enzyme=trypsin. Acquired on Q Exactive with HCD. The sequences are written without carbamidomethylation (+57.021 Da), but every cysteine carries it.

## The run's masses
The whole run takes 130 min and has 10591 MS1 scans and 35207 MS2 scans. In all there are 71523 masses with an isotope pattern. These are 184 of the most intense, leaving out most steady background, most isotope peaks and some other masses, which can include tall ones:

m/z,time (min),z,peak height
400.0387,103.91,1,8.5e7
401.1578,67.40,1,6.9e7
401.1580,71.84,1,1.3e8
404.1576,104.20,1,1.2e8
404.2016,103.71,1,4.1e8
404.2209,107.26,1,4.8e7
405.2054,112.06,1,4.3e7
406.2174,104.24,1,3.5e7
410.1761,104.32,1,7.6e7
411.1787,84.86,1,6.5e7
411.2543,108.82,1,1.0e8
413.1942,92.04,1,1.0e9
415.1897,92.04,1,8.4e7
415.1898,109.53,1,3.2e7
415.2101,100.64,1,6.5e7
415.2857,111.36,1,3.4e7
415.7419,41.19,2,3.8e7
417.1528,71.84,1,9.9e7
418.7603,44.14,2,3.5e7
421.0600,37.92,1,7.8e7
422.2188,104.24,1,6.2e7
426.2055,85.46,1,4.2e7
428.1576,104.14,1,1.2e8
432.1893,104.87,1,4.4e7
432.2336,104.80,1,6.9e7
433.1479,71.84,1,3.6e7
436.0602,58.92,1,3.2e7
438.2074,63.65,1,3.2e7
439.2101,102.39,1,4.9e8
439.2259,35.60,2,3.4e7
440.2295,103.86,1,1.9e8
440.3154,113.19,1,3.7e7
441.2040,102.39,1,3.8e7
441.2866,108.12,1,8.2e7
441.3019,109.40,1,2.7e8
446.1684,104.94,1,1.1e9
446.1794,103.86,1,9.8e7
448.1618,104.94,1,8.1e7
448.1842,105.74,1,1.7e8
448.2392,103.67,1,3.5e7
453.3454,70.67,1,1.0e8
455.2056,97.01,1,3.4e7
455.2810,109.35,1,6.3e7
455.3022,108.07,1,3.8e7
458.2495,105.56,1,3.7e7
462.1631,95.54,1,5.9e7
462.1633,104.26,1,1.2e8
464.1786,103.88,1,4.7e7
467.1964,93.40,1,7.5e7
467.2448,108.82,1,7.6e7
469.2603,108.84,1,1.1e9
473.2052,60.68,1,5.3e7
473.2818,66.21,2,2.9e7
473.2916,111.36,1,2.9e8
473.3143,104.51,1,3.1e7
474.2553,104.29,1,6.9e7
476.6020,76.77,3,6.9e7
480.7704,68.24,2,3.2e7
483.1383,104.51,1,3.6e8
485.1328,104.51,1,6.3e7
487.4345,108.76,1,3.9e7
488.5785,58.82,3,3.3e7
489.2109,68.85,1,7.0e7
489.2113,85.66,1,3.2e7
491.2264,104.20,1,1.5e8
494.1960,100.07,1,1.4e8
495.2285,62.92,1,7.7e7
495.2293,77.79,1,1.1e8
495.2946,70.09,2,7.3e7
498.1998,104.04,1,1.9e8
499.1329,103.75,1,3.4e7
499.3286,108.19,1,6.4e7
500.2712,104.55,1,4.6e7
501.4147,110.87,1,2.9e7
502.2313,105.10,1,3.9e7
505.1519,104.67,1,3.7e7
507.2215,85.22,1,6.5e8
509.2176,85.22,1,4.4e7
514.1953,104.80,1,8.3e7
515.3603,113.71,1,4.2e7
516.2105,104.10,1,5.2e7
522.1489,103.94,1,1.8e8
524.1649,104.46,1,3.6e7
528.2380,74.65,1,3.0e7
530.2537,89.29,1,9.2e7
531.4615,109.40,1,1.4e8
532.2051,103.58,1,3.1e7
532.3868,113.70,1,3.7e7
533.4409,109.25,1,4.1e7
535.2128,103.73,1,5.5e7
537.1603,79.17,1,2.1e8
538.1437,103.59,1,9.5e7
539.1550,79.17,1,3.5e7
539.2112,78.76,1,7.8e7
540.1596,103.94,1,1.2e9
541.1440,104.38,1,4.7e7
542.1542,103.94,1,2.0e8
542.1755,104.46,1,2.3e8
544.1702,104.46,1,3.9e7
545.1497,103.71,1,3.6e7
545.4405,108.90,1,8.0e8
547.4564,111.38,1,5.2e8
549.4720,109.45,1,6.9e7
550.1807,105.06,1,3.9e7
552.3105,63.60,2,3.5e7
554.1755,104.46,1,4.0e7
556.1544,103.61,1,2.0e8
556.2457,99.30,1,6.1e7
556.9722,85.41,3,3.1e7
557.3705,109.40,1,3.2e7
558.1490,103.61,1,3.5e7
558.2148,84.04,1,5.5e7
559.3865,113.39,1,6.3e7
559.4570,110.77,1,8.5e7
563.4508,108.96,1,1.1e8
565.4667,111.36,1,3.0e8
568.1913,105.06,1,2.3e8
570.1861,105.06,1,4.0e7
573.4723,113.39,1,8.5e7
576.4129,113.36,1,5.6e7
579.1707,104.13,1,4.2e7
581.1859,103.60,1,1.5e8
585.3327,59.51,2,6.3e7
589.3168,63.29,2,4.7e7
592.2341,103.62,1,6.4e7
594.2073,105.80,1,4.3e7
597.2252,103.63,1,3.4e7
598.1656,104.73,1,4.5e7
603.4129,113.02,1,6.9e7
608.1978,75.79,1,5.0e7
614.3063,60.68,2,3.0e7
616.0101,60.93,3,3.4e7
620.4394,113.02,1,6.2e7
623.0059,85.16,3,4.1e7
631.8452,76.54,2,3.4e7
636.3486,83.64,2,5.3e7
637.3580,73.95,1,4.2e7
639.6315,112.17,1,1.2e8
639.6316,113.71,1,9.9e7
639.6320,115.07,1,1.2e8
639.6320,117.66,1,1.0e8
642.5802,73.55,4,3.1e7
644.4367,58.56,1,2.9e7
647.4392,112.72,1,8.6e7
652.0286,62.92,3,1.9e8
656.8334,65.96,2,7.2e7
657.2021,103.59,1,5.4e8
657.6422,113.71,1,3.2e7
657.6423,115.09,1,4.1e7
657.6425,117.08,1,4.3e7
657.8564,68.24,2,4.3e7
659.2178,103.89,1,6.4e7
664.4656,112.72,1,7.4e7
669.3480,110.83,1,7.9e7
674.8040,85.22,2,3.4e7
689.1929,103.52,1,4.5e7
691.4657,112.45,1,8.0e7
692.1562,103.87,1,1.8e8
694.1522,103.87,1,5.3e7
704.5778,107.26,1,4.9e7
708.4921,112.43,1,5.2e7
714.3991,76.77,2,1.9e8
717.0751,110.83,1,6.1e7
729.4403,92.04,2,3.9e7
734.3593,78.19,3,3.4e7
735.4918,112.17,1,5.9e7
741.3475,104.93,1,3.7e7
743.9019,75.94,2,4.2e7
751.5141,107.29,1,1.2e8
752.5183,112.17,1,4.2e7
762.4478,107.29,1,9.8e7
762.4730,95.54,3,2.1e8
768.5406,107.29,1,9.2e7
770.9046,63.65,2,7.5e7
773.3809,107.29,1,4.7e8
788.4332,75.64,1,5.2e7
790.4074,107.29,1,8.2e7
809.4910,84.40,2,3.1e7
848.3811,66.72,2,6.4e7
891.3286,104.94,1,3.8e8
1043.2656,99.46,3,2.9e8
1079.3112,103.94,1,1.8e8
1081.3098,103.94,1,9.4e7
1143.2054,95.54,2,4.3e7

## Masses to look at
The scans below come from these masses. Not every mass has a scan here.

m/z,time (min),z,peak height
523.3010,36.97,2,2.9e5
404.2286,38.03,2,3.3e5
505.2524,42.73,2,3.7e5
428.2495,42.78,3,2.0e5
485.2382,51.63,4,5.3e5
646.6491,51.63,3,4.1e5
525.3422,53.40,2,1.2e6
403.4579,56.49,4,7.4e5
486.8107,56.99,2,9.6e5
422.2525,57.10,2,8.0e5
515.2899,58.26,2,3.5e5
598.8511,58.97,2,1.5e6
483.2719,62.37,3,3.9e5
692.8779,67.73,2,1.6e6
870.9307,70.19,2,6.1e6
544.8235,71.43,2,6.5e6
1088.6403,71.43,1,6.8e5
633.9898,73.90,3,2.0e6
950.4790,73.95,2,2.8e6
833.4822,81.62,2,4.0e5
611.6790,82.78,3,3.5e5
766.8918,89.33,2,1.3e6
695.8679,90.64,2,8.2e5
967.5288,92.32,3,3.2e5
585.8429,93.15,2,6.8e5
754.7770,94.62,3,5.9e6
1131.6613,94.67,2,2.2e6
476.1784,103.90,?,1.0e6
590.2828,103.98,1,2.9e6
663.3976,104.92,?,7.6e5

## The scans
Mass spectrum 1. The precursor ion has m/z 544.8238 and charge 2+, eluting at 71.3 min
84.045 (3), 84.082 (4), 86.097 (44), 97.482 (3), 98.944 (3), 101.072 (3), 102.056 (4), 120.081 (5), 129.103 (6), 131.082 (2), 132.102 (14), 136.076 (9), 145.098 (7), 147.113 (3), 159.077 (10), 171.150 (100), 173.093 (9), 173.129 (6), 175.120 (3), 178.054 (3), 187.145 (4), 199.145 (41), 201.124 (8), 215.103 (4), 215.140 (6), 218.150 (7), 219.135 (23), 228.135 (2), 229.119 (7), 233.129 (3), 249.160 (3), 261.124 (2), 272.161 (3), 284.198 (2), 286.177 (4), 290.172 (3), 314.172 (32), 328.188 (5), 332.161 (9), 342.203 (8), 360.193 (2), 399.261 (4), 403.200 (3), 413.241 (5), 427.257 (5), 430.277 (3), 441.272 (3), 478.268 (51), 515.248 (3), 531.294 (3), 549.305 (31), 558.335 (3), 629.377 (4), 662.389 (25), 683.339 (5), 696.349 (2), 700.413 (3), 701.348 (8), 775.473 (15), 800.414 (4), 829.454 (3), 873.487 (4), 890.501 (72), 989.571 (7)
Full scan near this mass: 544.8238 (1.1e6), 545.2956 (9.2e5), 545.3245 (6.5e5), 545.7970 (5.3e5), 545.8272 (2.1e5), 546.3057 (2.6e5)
Sequence: VVDLLAPYAK (0.99)
Explained peaks:
84.082: immonium K-17
86.097: immonium L/I
129.103: y1-18
136.076: immonium Y
147.113: y1
171.150: a2
199.145: b2
201.124: y2-17
215.103: int VD
218.150: y2
229.119: int DL
233.129: int PY-28
261.124: int PY
286.177: a3
314.172: b3
328.188: int VDL
332.161: int APY
342.203: int DLL
399.261: a4
403.200: int APYA
413.241: int DLLA
427.257: b4
441.272: int VDLL
478.268: y4
549.305: y5
662.389: y6
775.473: y7
890.501: y8
989.571: y9

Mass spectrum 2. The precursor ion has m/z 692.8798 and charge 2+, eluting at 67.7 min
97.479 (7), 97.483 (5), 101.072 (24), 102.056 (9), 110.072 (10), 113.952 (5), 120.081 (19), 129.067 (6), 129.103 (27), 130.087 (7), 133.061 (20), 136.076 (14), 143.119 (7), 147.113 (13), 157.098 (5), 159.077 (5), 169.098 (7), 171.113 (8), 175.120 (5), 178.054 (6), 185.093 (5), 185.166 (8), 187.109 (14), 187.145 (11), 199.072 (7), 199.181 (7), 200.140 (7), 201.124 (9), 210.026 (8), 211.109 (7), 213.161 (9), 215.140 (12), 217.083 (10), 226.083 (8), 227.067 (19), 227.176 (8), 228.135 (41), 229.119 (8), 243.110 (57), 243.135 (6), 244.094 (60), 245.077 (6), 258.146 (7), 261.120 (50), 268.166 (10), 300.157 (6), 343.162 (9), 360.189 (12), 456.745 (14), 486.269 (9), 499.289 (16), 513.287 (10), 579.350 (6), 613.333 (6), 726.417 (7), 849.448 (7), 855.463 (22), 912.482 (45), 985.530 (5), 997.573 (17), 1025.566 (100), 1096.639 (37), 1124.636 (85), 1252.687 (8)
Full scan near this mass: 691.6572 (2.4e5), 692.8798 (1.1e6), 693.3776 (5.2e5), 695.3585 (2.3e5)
Sequence: VLRDELEGLVQN (0.99)
Explained peaks:
101.072: immonium Q
102.056: immonium E
133.061: y1
143.119: int GL-28
171.113: int GL
185.166: a2
200.140: int VQ-28
213.161: b2
215.140: int EL-28
217.083: int DE-28
227.067: int DE-18
228.135: int VQ
243.110: y2-18
243.135: int EL
244.094: y2-17
245.077: int DE
261.120: y2
300.157: int LEG
343.162: y3-17
360.189: y3
456.745: b8(2+)
513.287: b9(2+)
613.333: b5
726.417: b6
855.463: b7
912.482: b8
997.573: a9
1025.566: b9
1096.639: a10
1124.636: b10
1252.687: b11

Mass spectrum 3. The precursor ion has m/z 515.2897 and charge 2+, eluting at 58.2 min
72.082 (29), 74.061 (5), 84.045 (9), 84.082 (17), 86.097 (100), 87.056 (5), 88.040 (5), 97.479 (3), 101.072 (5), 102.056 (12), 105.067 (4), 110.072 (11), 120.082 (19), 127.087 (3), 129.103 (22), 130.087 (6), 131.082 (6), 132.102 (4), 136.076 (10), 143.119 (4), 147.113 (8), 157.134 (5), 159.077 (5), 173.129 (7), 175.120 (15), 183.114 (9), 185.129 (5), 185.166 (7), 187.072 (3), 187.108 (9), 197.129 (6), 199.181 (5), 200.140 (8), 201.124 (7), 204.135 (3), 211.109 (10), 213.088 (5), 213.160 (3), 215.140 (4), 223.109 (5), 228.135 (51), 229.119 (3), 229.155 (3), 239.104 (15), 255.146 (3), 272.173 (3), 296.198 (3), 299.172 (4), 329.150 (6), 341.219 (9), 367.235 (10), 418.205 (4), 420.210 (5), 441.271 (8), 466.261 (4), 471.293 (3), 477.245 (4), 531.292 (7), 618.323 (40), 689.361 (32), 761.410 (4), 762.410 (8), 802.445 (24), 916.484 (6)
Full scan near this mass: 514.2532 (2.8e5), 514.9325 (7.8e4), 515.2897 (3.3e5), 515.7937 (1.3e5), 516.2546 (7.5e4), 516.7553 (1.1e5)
Sequence: LNLASIQDR (0.98)
Explained peaks:
84.045: immonium Q-17
86.097: immonium L/I
87.056: immonium N
88.040: immonium D
101.072: immonium Q
131.082: int AS-28
157.134: int LA-28
159.077: int AS
173.129: int SI-28
175.120: y1
183.114: int SI-18
185.129: int LA
200.140: a2
201.124: int SI
211.109: b2-17
228.135: b2
299.172: int NLA
341.219: b3
418.205: y3
531.292: y4
618.323: y5
689.361: y6
802.445: y7
916.484: y8

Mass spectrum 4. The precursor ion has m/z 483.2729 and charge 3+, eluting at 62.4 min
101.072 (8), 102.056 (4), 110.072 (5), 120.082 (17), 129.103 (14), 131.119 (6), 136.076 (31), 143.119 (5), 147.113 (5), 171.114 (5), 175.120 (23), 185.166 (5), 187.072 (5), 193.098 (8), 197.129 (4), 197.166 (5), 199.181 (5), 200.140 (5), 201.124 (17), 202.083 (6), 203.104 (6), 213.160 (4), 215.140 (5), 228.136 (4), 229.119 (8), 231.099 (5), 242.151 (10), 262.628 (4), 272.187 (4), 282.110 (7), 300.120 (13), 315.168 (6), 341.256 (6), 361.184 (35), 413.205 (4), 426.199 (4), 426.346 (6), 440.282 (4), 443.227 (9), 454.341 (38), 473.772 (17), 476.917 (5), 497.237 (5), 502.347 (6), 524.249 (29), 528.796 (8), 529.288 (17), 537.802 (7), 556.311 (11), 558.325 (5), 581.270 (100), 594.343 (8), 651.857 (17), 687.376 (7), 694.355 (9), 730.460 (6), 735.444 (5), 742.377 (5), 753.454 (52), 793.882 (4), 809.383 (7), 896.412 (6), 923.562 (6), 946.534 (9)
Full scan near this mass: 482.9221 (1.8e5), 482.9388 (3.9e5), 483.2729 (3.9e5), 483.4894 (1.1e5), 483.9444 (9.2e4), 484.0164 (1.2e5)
Sequence: KLVIPSDLGYGER picked at isotope +1 (0.99)
Explained peaks:
102.056: immonium E
136.076: immonium Y
143.119: int LG-28
171.114: int LG
175.120: y1
185.166: int LV-28
187.072: int GE
201.124: int DL-28
213.160: int LV
229.119: int DL
262.628: y4(2+)
282.110: int PSD-18
300.120: int PSD
341.256: b3
361.184: y3
413.205: int IPSD
426.346: a4
454.341: b4
497.237: y9(2+)
524.249: y4
581.270: y5
694.355: y6
735.444: b7-18
753.454: b7
809.383: y7
896.412: y8
923.562: b9

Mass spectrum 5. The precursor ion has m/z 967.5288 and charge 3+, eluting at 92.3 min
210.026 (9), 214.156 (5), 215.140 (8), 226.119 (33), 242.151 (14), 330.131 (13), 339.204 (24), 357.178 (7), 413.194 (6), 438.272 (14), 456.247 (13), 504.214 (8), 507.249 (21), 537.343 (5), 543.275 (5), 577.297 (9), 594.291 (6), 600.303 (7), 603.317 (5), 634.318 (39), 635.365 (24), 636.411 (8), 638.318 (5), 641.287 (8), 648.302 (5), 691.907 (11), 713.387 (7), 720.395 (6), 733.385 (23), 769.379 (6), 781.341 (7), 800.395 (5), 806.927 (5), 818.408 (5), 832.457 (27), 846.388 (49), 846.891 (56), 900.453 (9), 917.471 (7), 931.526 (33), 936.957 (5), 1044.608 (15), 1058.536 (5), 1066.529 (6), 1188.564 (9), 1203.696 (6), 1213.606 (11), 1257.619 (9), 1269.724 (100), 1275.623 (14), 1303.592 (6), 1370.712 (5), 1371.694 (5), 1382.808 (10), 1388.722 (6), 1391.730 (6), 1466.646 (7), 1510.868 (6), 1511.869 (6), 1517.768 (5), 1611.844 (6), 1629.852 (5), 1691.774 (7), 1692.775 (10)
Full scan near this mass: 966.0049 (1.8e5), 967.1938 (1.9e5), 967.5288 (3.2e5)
Sequence: LQDVFNTVGTEAIQLPQIVVVGAQSSGK picked at isotope +2 (0.99)
Explained peaks:
214.156: a2
226.119: int PQ
242.151: b2
339.204: int QLP
357.178: b3
438.272: int PQIV
456.247: b4
537.343: int PQIVV
577.297: y6
603.317: b5
634.318: y7
635.365: y13(2+)
636.411: int PQIVVV
691.907: y14(2+)
733.385: y8
800.395: b7-18
818.408: b7
832.457: y9
900.453: b8-17
917.471: b8
931.526: y10
1044.608: y11
1257.619: b12-18
1269.724: y13
1275.623: b12
1370.712: b13-18
1371.694: b13-17
1382.808: y14
1388.722: b13
1510.868: y15
1511.869: y15 13C
1611.844: b15-18
1629.852: b15

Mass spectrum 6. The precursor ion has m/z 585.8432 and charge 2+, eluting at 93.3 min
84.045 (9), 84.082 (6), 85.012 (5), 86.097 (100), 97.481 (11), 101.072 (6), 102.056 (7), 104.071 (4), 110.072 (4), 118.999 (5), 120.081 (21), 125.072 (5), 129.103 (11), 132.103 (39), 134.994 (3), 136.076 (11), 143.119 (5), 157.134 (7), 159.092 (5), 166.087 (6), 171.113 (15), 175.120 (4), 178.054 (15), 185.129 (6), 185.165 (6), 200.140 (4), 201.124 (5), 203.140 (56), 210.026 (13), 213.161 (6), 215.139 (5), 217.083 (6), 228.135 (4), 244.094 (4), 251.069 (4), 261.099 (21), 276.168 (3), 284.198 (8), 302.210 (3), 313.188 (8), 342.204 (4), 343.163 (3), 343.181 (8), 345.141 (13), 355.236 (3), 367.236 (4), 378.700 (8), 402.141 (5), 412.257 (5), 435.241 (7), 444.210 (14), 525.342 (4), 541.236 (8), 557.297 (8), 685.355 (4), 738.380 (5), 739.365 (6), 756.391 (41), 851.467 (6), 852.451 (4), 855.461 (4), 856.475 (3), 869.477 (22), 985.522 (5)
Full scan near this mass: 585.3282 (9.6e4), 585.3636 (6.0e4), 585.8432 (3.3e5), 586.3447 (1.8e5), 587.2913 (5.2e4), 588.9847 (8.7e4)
Sequence: TDQVIQALVAL (0.99)
Explained peaks:
84.045: immonium Q-17
86.097: immonium L/I
101.072: immonium Q
132.103: y1
143.119: int VA-28
171.113: int VA
185.129: y2-18
185.165: int VI-28
200.140: int QV-28
203.140: y2
213.161: int VI
217.083: b2
228.135: int QV
244.094: int DQ
284.198: y3-18
302.210: y3
313.188: int IQA
343.163: int DQV
345.141: b3
355.236: int ALVA
412.257: int VIQA
444.210: b4
557.297: b5
685.355: b6
738.380: b7-18
739.365: b7-17
756.391: b7
851.467: b8-18
852.451: b8-17
869.477: b8

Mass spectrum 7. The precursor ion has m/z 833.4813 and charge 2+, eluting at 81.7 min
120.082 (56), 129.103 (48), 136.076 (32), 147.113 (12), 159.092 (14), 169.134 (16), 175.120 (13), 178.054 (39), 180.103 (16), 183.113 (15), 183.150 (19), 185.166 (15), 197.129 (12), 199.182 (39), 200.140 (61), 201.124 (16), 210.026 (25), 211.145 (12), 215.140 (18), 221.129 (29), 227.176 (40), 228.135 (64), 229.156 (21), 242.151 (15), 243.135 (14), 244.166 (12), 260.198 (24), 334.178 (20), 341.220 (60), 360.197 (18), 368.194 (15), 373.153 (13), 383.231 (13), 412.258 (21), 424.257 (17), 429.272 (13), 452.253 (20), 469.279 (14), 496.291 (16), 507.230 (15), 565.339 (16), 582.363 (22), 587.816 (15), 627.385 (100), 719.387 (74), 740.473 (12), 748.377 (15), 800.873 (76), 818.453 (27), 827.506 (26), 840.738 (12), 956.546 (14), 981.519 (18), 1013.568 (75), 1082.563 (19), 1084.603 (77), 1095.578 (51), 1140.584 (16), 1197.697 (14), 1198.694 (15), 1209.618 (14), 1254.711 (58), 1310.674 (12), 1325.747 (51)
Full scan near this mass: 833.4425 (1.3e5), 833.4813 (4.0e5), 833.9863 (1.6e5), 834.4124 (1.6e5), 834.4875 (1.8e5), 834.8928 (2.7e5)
Sequence: NLLAGLAGESLPAQAKL (0.99)
Explained peaks:
183.113: int SL-18
183.150: int LP-28
199.182: int LL-28
200.140: a2
201.124: int SL
211.145: int LP
227.176: int LL
228.135: b2
242.151: int LAG
260.198: y2
341.220: b3
368.194: int PAQA
412.258: b4
452.253: b5-17
469.279: b5
496.291: int PAQAK
565.339: b6-17
582.363: b6
627.385: y6
740.473: y7
827.506: y8
956.546: y9
1013.568: y10
1084.603: y11
1197.697: y12
1198.694: y12 13C
1254.711: y13
1325.747: y14

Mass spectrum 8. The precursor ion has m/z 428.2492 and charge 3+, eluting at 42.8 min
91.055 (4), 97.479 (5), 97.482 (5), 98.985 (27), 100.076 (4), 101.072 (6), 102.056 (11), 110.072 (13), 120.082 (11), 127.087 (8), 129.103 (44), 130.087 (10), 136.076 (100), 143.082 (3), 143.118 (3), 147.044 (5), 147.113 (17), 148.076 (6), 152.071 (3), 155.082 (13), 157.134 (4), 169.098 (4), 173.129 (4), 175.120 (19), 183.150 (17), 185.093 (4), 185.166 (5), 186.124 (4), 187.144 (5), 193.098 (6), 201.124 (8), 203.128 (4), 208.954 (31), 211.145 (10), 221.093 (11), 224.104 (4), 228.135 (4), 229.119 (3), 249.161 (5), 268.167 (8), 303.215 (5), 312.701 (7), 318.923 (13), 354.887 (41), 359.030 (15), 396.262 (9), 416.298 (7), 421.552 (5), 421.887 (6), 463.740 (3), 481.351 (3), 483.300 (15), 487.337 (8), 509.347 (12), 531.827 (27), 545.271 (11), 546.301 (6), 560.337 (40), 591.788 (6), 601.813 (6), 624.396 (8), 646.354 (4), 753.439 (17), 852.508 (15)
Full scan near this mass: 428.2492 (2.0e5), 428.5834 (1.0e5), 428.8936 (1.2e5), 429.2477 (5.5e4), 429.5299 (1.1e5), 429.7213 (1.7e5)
Sequence: YGPIVEHAIKR (0.99)
Explained peaks:
102.056: immonium E
110.072: immonium H
127.087: int GP-28
136.076: immonium Y
155.082: int GP
175.120: y1
183.150: int PI-28
193.098: a2
201.124: int VE-28
211.145: int PI
221.093: b2
229.119: int VE
268.167: int GPI
303.215: y2
312.701: y5(2+)
354.887: y9(3+)
416.298: y3
483.300: y8(2+)
487.337: y4
531.827: y9(2+)
546.301: b10-17(2+)
560.337: y10(2+)
624.396: y5
753.439: y6
852.508: y7

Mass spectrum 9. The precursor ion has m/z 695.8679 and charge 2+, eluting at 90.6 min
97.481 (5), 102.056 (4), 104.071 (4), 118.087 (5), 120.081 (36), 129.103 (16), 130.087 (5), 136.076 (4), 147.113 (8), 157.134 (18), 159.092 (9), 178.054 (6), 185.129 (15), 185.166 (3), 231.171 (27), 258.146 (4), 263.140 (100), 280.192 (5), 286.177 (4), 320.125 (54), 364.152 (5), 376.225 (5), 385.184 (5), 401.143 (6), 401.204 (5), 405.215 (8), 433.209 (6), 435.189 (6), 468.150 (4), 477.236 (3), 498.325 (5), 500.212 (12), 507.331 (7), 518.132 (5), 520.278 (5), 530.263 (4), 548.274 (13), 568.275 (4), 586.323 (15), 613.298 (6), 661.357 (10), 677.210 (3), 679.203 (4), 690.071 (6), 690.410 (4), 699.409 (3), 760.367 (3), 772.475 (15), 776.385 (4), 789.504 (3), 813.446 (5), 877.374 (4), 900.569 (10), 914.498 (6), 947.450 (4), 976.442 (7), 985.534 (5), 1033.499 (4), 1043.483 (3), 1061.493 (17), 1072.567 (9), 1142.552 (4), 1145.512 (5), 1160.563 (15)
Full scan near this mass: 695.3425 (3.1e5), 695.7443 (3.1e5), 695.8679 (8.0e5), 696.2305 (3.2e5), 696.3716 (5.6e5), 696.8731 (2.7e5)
Sequence: AITDFIDGGGNVLV (0.99)
Explained peaks:
118.087: y1
120.081: immonium F
157.134: a2
185.129: b2
231.171: y2
286.177: b3
364.152: int TDF
401.204: b4
433.209: int FIDG
477.236: int ITDF
520.278: a5
530.263: b5-18
548.274: b5
661.357: b6
776.385: b7
947.450: b10
1033.499: a11
1043.483: b11-18
1061.493: b11
1142.552: b12-18
1160.563: b12

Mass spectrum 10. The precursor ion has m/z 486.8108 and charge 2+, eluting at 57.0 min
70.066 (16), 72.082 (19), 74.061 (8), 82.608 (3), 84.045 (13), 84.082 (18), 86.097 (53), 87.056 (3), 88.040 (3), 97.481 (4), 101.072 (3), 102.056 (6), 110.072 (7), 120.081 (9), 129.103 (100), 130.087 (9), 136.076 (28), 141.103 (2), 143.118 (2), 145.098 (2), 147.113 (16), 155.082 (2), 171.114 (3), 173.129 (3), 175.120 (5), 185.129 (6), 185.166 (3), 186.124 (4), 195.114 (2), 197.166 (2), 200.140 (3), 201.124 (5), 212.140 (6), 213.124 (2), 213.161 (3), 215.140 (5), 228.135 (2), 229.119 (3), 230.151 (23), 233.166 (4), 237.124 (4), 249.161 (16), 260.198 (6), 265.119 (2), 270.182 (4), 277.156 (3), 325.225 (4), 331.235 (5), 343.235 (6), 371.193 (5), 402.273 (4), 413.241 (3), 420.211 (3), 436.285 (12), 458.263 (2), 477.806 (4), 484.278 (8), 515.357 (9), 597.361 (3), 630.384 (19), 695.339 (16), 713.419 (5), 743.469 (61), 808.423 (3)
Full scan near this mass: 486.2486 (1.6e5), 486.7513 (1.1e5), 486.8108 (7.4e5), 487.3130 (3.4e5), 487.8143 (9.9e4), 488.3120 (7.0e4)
Sequence: TKLDLAALK (0.99)
Explained peaks:
74.061: a1
84.082: immonium K-17
86.097: immonium L/I
88.040: immonium D
129.103: y1-18
130.087: y1-17
147.113: y1
185.129: int LA
201.124: int LD-28
212.140: b2-18
213.124: b2-17
229.119: int LD
230.151: b2
260.198: y2
325.225: b3-18
331.235: y3
343.235: b3
371.193: int DLAA
402.273: y4
413.241: int LDLA
436.285: y8(2+)
458.263: b4
477.806: precursor-18(2+)
515.357: y5
630.384: y6
713.419: b7
743.469: y7

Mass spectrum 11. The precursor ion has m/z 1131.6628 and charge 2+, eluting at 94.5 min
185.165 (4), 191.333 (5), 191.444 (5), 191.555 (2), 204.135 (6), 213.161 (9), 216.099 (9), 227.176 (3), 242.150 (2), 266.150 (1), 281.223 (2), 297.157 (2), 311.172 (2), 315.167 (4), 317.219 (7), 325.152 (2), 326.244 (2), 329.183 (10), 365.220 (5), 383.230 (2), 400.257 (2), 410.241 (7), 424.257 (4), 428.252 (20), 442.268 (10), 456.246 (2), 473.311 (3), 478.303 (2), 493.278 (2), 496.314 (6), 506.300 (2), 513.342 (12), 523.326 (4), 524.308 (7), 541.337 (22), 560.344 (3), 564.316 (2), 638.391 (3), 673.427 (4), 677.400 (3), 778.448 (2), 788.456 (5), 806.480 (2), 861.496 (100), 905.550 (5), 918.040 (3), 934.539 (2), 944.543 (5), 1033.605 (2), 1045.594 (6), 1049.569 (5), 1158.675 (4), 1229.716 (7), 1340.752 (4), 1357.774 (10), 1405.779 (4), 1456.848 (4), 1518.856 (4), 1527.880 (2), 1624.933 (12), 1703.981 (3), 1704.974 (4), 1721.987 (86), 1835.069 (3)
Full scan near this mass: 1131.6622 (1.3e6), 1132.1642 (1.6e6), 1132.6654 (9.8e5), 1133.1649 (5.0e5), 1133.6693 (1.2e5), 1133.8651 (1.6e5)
Sequence: LVSQLPPAVQALTGVDLSGVLGK (0.99)
Explained peaks:
185.165: a2
204.135: y2
213.161: b2
216.099: int SQ
242.150: int QL
266.150: int PPA
297.157: int VSQ-18
311.172: int SQL-18
315.167: int VSQ
317.219: y3
329.183: int SQL
365.220: int PPAV
400.257: a4
410.241: b4-18
428.252: b4
473.311: y5
493.278: int PPAVQ
513.342: a5
523.326: b5-18
524.308: b5-17
541.337: b5
560.344: y6
564.316: int PPAVQA
638.391: b6
673.427: y7
788.456: y8
806.480: b8
861.496: y18(2+)
905.550: b9
918.040: y19(2+)
944.543: y10
1033.605: b10
1045.594: y11
1158.675: y12
1229.716: y13
1340.752: y14-17
1357.774: y14
1456.848: y15
1527.880: y16
1624.933: y17
1703.981: y18-18
1704.974: y18-17
1721.987: y18
1835.069: y19

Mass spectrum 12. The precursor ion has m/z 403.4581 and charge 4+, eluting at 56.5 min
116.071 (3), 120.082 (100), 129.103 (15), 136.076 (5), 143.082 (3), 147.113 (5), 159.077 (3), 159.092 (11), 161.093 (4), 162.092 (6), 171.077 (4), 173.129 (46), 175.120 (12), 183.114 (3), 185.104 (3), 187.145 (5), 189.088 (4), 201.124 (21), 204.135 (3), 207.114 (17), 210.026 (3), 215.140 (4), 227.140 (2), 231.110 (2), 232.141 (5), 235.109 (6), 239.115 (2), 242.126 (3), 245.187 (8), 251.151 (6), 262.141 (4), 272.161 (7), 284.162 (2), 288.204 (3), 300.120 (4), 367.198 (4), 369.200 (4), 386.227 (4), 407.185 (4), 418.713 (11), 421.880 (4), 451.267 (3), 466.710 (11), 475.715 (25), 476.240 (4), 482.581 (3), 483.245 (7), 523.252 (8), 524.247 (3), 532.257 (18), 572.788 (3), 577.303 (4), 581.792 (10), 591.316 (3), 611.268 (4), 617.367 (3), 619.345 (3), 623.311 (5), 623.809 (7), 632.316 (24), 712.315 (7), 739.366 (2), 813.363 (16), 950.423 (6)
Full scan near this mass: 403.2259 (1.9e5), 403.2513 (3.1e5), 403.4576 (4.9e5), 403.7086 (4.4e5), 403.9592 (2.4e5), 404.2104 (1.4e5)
Sequence: FSLTVLHTNDNHGR (0.99)
Explained peaks:
120.082: immonium F
173.129: int SL-28
175.120: y1
183.114: int SL-18
185.104: y3(2+)
187.145: int LT-28
201.124: int SL
207.114: a2
215.140: int LT
232.141: y2
235.109: b2
239.115: int HT
242.126: y4(2+)
251.151: int LH
369.200: y3
407.185: y7(2+)
421.880: y11(3+)
451.267: int TVLH
466.710: y8-18(2+)
475.715: y8(2+)
483.245: y4
523.252: y9-18(2+)
532.257: y9(2+)
572.788: y10-18(2+)
581.792: y10(2+)
623.311: y11-18(2+)
623.809: y11-17(2+)
632.316: y11(2+)
712.315: y6
813.363: y7
950.423: y8

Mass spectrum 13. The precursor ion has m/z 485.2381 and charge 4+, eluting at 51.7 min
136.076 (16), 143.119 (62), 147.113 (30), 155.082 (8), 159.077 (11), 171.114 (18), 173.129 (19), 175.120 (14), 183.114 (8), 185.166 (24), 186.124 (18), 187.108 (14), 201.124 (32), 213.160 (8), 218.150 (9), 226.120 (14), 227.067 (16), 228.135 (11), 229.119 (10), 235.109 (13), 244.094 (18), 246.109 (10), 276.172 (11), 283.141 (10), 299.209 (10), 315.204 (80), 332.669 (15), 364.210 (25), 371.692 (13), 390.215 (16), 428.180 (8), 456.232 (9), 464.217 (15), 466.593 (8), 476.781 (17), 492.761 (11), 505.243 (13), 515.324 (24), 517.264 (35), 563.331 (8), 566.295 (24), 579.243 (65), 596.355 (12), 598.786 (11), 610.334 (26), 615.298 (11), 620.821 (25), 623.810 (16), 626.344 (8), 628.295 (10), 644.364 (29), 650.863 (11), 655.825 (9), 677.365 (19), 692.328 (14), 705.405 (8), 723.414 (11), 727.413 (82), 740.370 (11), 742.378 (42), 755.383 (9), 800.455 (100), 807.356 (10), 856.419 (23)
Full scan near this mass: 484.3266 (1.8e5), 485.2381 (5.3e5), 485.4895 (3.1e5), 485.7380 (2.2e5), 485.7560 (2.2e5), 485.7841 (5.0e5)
Sequence: DGKYDLDFKNPQSDPAK (0.99)
Explained peaks:
136.076: immonium Y
147.113: y1
201.124: y2-17
218.150: y2
283.141: b3-18
315.204: y3
371.692: y7(2+)
390.215: int FKN
428.180: int PQSD
464.217: b4
492.761: y9(2+)
505.243: int DFKN
517.264: y5
566.295: y10(2+)
579.243: b5
598.786: b10(2+)
615.298: y11-17(2+)
623.810: y11(2+)
628.295: y6-17
692.328: b6
742.378: y7
807.356: b7
856.419: y8

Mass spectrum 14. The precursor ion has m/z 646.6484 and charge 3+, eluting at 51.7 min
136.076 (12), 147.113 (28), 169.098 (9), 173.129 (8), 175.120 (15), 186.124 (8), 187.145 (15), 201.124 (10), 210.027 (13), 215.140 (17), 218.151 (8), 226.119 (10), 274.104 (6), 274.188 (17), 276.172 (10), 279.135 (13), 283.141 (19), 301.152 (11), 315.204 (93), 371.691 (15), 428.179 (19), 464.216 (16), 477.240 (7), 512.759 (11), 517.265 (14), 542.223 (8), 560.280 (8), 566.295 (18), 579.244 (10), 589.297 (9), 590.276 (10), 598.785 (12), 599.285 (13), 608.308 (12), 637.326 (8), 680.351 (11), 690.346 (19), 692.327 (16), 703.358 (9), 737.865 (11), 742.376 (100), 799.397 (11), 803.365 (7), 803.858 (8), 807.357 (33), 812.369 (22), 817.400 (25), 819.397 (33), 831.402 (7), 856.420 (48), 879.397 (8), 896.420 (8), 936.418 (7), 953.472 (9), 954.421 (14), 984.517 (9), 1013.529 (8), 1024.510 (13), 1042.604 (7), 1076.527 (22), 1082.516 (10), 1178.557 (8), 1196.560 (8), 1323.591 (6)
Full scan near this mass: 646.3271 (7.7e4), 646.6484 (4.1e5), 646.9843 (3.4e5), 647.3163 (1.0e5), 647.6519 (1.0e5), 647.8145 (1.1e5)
The same neutral mass as scan 13, in a different charge state and at about the same time. Shared peaks include scan 13's y1, y2, y3, y5, y7, y7(2+), y8 and y10(2+).
Sequence: DGKYDLDFKNPQSDPAK (0.99)
Explained peaks:
136.076: immonium Y
147.113: y1
169.098: int PA
186.124: int GK
201.124: y2-17
218.151: y2
226.119: int PQ
276.172: int FK
283.141: b3-18
301.152: b3
315.204: y3
371.691: y7(2+)
428.179: int PQSD
464.216: b4
517.265: y5
566.295: y10(2+)
579.244: b5
589.297: y15(3+)
590.276: b10-17(2+)
598.785: b10(2+)
599.285: b10(2+) 13C
608.308: y16(3+)
680.351: y12(2+)
692.327: b6
737.865: y13(2+)
742.376: y7
803.365: b14-18(2+)
803.858: b14-17(2+)
807.357: b7
812.369: b14(2+)
819.397: y14(2+)
856.420: y8
896.420: b16(2+)
936.418: b8-18
954.421: b8
984.517: y9
1082.516: b9
1178.557: b10-18
1196.560: b10

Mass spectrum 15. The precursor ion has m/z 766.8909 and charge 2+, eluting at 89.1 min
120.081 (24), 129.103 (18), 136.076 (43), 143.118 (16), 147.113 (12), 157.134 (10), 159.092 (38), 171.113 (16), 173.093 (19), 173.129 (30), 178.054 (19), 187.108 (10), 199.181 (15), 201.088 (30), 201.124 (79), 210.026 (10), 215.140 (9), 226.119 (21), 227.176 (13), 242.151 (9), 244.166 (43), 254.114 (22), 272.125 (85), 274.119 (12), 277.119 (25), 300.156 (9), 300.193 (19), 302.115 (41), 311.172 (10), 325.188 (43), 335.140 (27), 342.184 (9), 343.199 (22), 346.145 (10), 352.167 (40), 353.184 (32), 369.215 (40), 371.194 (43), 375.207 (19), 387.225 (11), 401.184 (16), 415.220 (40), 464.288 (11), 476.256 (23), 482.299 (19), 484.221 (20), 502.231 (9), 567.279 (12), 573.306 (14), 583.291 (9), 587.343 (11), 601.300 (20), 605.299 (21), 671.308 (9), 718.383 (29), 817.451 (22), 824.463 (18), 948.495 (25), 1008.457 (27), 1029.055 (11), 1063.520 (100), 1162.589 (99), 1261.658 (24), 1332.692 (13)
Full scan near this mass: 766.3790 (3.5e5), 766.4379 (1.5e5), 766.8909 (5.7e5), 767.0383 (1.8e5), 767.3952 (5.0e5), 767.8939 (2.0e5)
Sequence: EAAVVDMVLETMPK (0.99)
Explained peaks:
129.103: y1-18
143.118: int AV-28
147.113: y1
171.113: int AV
173.093: a2
201.088: b2
242.151: int AAV
244.166: y2
254.114: b3-18
272.125: b3
343.199: a4
346.145: int VDM
353.184: b4-18
371.194: b4
375.207: y3
476.256: y4
567.279: b6-18
605.299: y5
718.383: y6
817.451: y7
948.495: y8
1063.520: y9
1162.589: y10
1261.658: y11
1332.692: y12

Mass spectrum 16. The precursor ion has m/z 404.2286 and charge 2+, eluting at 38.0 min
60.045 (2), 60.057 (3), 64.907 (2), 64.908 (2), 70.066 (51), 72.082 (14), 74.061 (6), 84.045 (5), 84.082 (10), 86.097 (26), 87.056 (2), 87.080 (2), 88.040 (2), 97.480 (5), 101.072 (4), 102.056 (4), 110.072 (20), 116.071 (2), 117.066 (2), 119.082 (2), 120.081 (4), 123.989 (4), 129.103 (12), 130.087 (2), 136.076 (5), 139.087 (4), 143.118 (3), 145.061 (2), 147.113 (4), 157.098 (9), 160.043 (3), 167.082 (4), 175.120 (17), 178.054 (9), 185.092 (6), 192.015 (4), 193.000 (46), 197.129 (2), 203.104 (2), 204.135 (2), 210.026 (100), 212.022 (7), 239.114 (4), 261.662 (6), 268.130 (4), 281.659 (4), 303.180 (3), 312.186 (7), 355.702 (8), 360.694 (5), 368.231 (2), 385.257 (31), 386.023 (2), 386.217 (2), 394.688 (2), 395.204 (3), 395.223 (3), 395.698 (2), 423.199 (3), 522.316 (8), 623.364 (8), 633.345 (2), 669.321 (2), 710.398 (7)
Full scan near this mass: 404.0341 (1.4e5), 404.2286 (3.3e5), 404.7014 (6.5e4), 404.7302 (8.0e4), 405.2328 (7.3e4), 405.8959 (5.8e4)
Sequence: PSTHPIR (0.98)
Explained peaks:
60.045: immonium S
70.066: immonium P
74.061: immonium T
86.097: immonium L/I
110.072: immonium H
157.098: a2
167.082: b2-18
175.120: y1
185.092: b2
239.114: int TH
261.662: y4(2+)
268.130: b3-18
303.180: y5-18(2+)
312.186: y5(2+)
355.702: y6(2+)
368.231: y3-17
385.257: y3
395.204: a4
395.223: precursor-18(2+)
423.199: b4
522.316: y4
623.364: y5
710.398: y6

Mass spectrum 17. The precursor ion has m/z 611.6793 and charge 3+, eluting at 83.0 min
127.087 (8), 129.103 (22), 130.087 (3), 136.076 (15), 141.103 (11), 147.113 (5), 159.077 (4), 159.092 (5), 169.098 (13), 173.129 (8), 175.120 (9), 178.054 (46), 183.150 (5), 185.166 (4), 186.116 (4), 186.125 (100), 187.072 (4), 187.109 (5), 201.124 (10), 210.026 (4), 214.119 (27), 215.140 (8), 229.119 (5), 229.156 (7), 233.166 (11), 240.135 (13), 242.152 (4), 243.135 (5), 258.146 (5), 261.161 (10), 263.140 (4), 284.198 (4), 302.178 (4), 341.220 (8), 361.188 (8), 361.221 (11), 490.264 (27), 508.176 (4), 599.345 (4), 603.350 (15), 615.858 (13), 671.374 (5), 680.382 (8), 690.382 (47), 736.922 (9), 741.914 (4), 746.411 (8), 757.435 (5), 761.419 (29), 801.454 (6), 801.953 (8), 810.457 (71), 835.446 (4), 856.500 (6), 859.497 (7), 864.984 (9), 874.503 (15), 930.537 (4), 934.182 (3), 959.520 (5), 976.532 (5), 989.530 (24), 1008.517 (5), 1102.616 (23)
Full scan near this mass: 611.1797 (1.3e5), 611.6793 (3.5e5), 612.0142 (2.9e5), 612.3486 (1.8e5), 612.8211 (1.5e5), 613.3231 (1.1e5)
Sequence: NVFLEKLDLASLESVR (0.99)
Explained peaks:
159.077: int AS
169.098: int SV-18
173.129: int SL-28
175.120: y1
186.125: a2
187.109: int SV
201.124: int SL
214.119: b2
215.140: int LE-28
229.119: int LD
233.166: int FL-28
240.135: int EK-18
243.135: int LE
258.146: int EK
261.161: int FL
302.178: y5(2+)
361.188: b3
361.221: y3
490.264: y4
603.350: y5
615.858: y11(2+)
671.374: y12-18(2+)
680.382: y12(2+)
690.382: y6
736.922: y13(2+)
761.419: y7
801.454: y14-18(2+)
801.953: y14-18(2+) 13C
810.457: y14(2+)
856.500: y8-18
874.503: y8
959.520: b8
989.530: y9
1102.616: y10

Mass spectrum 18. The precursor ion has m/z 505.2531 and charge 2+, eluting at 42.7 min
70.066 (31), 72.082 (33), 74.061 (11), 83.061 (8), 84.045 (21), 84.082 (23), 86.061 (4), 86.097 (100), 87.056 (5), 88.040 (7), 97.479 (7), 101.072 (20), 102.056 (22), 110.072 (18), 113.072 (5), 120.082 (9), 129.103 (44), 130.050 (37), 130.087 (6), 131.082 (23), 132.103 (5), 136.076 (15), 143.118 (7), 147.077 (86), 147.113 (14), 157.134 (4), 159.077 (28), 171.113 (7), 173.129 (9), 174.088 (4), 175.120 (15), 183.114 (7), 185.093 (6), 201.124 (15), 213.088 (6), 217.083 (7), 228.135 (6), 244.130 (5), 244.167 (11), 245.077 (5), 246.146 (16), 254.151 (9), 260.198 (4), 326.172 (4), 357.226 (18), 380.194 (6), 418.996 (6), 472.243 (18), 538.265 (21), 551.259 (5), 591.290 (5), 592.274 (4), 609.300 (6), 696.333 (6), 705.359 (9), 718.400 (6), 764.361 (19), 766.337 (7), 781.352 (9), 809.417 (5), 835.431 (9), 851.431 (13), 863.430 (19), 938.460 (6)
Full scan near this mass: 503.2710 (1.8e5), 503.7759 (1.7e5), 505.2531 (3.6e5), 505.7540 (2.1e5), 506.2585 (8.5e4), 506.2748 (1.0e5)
Sequence: ASLEHPEVQ (0.99)
Explained peaks:
70.066: immonium P
72.082: immonium V
84.045: immonium E-18
86.097: immonium L/I
101.072: immonium Q
102.056: immonium E
110.072: immonium H
130.050: y1-17
131.082: a2
147.077: y1
159.077: b2
173.129: int SL-28
183.114: int SL-18
201.124: int SL
228.135: y2-18
244.167: a3
246.146: y2
254.151: b3-18
326.172: int PEV
380.194: int LEH
472.243: y4
538.265: b5
591.290: y5-18
592.274: y5-17
609.300: y5
764.361: b7
835.431: a8
851.431: y7
863.430: b8
938.460: y8

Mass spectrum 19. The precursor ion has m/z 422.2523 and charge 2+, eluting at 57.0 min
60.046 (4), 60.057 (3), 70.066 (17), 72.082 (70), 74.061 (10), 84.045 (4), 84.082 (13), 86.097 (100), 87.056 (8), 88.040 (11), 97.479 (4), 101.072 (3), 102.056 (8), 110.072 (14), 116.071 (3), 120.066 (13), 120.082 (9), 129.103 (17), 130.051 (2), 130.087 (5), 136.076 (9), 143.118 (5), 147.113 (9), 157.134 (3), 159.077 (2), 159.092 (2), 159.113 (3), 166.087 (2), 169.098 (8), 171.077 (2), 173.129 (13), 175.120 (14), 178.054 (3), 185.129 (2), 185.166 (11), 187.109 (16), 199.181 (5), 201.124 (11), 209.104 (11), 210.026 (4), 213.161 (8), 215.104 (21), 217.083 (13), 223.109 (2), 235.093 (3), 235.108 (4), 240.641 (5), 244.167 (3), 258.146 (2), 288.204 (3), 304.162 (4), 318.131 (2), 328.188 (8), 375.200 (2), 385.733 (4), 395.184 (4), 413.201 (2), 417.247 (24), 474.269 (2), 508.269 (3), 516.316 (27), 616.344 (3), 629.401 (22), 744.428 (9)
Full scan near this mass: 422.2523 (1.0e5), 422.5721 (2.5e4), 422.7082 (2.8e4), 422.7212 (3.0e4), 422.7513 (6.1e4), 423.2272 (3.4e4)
Sequence: DVLVLER (0.40) / VDIVLER (0.20)
Explained peaks (first sequence):
72.082: immonium V
84.045: immonium E-18
86.097: immonium L/I
88.040: a1
102.056: immonium E
175.120: y1
185.166: int VL-28
187.109: a2
213.161: int VL
215.104: b2
304.162: y2
328.188: b3
417.247: y3
516.316: y4
629.401: y5

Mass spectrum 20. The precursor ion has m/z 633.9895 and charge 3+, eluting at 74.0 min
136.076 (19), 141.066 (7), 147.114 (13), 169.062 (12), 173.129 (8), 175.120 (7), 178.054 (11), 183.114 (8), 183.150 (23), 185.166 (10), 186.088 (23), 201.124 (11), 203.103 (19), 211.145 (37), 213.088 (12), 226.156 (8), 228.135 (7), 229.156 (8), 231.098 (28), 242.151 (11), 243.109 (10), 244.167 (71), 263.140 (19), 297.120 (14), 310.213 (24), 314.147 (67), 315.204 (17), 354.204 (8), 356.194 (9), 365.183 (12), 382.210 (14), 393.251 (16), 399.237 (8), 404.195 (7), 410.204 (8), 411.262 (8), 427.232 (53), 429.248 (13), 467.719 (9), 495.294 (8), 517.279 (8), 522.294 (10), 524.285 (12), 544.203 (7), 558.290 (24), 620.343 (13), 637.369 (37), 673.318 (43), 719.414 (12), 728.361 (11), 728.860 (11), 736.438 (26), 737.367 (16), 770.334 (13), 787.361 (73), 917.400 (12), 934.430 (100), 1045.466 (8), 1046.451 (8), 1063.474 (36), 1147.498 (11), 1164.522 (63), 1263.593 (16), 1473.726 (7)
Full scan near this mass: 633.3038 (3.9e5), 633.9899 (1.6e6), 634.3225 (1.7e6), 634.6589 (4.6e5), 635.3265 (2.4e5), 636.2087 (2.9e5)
Sequence: ANQLPLVTEFNDENAPK (0.99)
Explained peaks:
147.114: y1
169.062: b2-17
173.129: int VT-28
183.114: int VT-18
183.150: int LP-28
186.088: b2
201.124: int VT
203.103: int TE-28
211.145: int LP
213.088: int TE-18
226.156: y2-18
231.098: int TE
242.151: int QL
243.109: int NQ
244.167: y2
297.120: b3-17
310.213: int PLV
314.147: b3
315.204: y3
356.194: int NQL
399.237: a4
410.204: b4-17
411.262: int PLVT
427.232: b4
429.248: y4
467.719: y8(2+)
524.285: b5
558.290: y5
620.343: b6-17
637.369: b6
673.318: y6
719.414: b7-17
728.361: y13-18(2+)
728.860: y13-17(2+)
736.438: b7
737.367: y13(2+)
770.334: y7-17
787.361: y7
917.400: y8-17
934.430: y8
1045.466: y9-18
1046.451: y9-17
1063.474: y9
1147.498: y10-17
1164.522: y10
1263.593: y11
1473.726: y13

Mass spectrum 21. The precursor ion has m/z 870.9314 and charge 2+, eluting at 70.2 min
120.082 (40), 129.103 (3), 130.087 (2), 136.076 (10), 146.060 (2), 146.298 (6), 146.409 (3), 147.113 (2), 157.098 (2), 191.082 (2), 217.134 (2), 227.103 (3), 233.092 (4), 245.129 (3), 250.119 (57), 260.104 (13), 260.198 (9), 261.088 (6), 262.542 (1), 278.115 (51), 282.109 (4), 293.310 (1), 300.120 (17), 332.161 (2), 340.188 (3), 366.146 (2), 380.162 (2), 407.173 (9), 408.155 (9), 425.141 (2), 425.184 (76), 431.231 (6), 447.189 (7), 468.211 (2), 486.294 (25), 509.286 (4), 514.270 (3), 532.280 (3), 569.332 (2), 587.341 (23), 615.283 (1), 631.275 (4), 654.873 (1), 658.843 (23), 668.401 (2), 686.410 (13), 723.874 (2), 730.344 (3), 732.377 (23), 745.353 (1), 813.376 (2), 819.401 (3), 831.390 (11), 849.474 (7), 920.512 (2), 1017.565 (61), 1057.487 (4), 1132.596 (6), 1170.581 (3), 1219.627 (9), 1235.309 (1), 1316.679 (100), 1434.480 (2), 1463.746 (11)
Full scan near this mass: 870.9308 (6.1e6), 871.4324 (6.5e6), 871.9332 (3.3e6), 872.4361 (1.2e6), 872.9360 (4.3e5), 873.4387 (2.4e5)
Sequence: NYFPSDPAYVTPEIK (0.99)
Explained peaks:
120.082: immonium F
129.103: y1-18
130.087: y1-17
136.076: immonium Y
147.113: y1
217.134: int FP-28
227.103: int PE
245.129: int FP
250.119: a2
260.104: b2-18
260.198: y2
261.088: b2-17
278.115: b2
282.109: int PSD-18
300.120: int PSD
332.161: int FPS
340.188: int PEI
407.173: b3-18
408.155: b3-17
425.184: b3
431.231: int PAYV
447.189: int FPSD
468.211: int PSDPA
486.294: y4
509.286: y9(2+)
532.280: int PAYVT
569.332: y5-18
587.341: y5
631.275: int PSDPAY
658.843: y12(2+)
668.401: y6-18
686.410: y6
732.377: y13(2+)
849.474: y7
920.512: y8
1017.565: y9
1132.596: y10
1219.627: y11
1316.679: y12
1463.746: y13

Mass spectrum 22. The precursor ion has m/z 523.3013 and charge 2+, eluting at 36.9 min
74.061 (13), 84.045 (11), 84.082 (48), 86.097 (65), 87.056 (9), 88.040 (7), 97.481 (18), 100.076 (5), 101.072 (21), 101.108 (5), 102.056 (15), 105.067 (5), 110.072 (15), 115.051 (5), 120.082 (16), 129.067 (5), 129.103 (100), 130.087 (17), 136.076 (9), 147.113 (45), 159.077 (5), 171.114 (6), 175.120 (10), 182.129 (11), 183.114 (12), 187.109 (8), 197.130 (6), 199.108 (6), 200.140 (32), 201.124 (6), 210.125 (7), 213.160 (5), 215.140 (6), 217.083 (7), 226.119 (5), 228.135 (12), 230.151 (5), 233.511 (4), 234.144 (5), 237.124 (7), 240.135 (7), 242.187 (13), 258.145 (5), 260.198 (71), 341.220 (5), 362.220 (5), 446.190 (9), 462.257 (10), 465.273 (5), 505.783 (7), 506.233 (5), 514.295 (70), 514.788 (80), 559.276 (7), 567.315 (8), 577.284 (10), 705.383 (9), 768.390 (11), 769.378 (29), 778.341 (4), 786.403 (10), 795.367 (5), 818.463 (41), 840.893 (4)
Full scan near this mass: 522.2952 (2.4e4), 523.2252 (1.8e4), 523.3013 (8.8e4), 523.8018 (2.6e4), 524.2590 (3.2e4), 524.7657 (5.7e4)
Sequence: QVLKDSDLK (0.99)
Explained peaks:
84.045: immonium Q-17
84.082: immonium K-17
86.097: immonium L/I
88.040: immonium D
101.072: a1
101.108: immonium K
129.103: y1-18
130.087: y1-17
147.113: y1
200.140: a2
210.125: b2-18
213.160: int VL
228.135: b2
242.187: y2-18
260.198: y2
341.220: b3
446.190: int KDSD
462.257: y4
514.295: precursor-18(2+)
514.788: precursor-17(2+)
559.276: y5-18
567.315: b5-17
577.284: y5
705.383: y6
768.390: b7-18
769.378: b7-17
786.403: b7
818.463: y7

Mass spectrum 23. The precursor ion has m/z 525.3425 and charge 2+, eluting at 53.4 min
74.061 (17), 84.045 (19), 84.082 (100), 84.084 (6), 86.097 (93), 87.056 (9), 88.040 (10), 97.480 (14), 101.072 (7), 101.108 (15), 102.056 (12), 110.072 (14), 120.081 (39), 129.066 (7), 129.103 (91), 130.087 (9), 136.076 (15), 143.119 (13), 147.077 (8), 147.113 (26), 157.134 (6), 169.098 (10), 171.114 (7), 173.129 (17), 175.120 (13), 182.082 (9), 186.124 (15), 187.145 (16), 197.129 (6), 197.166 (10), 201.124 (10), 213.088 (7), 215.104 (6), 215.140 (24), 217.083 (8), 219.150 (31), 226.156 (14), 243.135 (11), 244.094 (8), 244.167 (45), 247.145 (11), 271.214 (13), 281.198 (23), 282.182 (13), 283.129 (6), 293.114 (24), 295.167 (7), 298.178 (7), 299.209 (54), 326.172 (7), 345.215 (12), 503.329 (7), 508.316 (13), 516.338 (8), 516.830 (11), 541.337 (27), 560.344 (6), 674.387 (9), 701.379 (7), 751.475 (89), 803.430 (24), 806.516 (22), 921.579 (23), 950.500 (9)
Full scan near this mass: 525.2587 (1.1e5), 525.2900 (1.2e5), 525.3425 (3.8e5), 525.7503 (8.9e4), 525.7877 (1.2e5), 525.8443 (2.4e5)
Sequence: KGIPLPVTPK (0.99)
Explained peaks:
74.061: immonium T
84.082: immonium K-17
86.097: immonium L/I
101.108: a1
129.103: y1-18
130.087: y1-17
143.119: int GI-28
147.113: y1
169.098: b2-17
171.114: int GI
173.129: int VT-28
186.124: b2
197.129: int PV
201.124: int VT
226.156: y2-18
244.167: y2
271.214: a3
281.198: b3-18
282.182: b3-17
298.178: int PVT
299.209: b3
345.215: y3
508.316: int PLPVT
516.338: precursor-18(2+)
516.830: precursor-17(2+)
541.337: y5
751.475: y7
806.516: b8
921.579: y9

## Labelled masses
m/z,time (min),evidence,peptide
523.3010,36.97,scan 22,QVLKDSDLK
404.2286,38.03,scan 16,PSTHPIR
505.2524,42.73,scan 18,ASLEHPEVQ
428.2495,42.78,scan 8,YGPIVEHAIKR
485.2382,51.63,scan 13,DGKYDLDFKNPQSDPAK
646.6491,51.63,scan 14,DGKYDLDFKNPQSDPAK
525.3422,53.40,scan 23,KGIPLPVTPK
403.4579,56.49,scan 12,FSLTVLHTNDNHGR
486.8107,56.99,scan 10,TKLDLAALK
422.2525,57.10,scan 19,DVLVLER (only a guess)
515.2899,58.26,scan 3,LNLASIQDR
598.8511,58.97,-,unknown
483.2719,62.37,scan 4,KLVIPSDLGYGER picked at isotope +1
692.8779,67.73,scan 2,VLRDELEGLVQN
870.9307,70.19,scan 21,NYFPSDPAYVTPEIK
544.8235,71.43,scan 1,VVDLLAPYAK
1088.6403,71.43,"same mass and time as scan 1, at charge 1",VVDLLAPYAK
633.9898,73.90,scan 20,ANQLPLVTEFNDENAPK
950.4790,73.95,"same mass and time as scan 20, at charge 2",ANQLPLVTEFNDENAPK
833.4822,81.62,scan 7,NLLAGLAGESLPAQAKL
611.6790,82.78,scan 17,NVFLEKLDLASLESVR
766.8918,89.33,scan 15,EAAVVDMVLETMPK
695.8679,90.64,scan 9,AITDFIDGGGNVLV
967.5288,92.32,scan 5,LQDVFNTVGTEAIQLPQIVVVGAQSSGK picked at isotope +2
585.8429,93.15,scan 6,TDQVIQALVAL
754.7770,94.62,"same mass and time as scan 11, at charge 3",LVSQLPPAVQALTGVDLSGVLGK
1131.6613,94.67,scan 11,LVSQLPPAVQALTGVDLSGVLGK
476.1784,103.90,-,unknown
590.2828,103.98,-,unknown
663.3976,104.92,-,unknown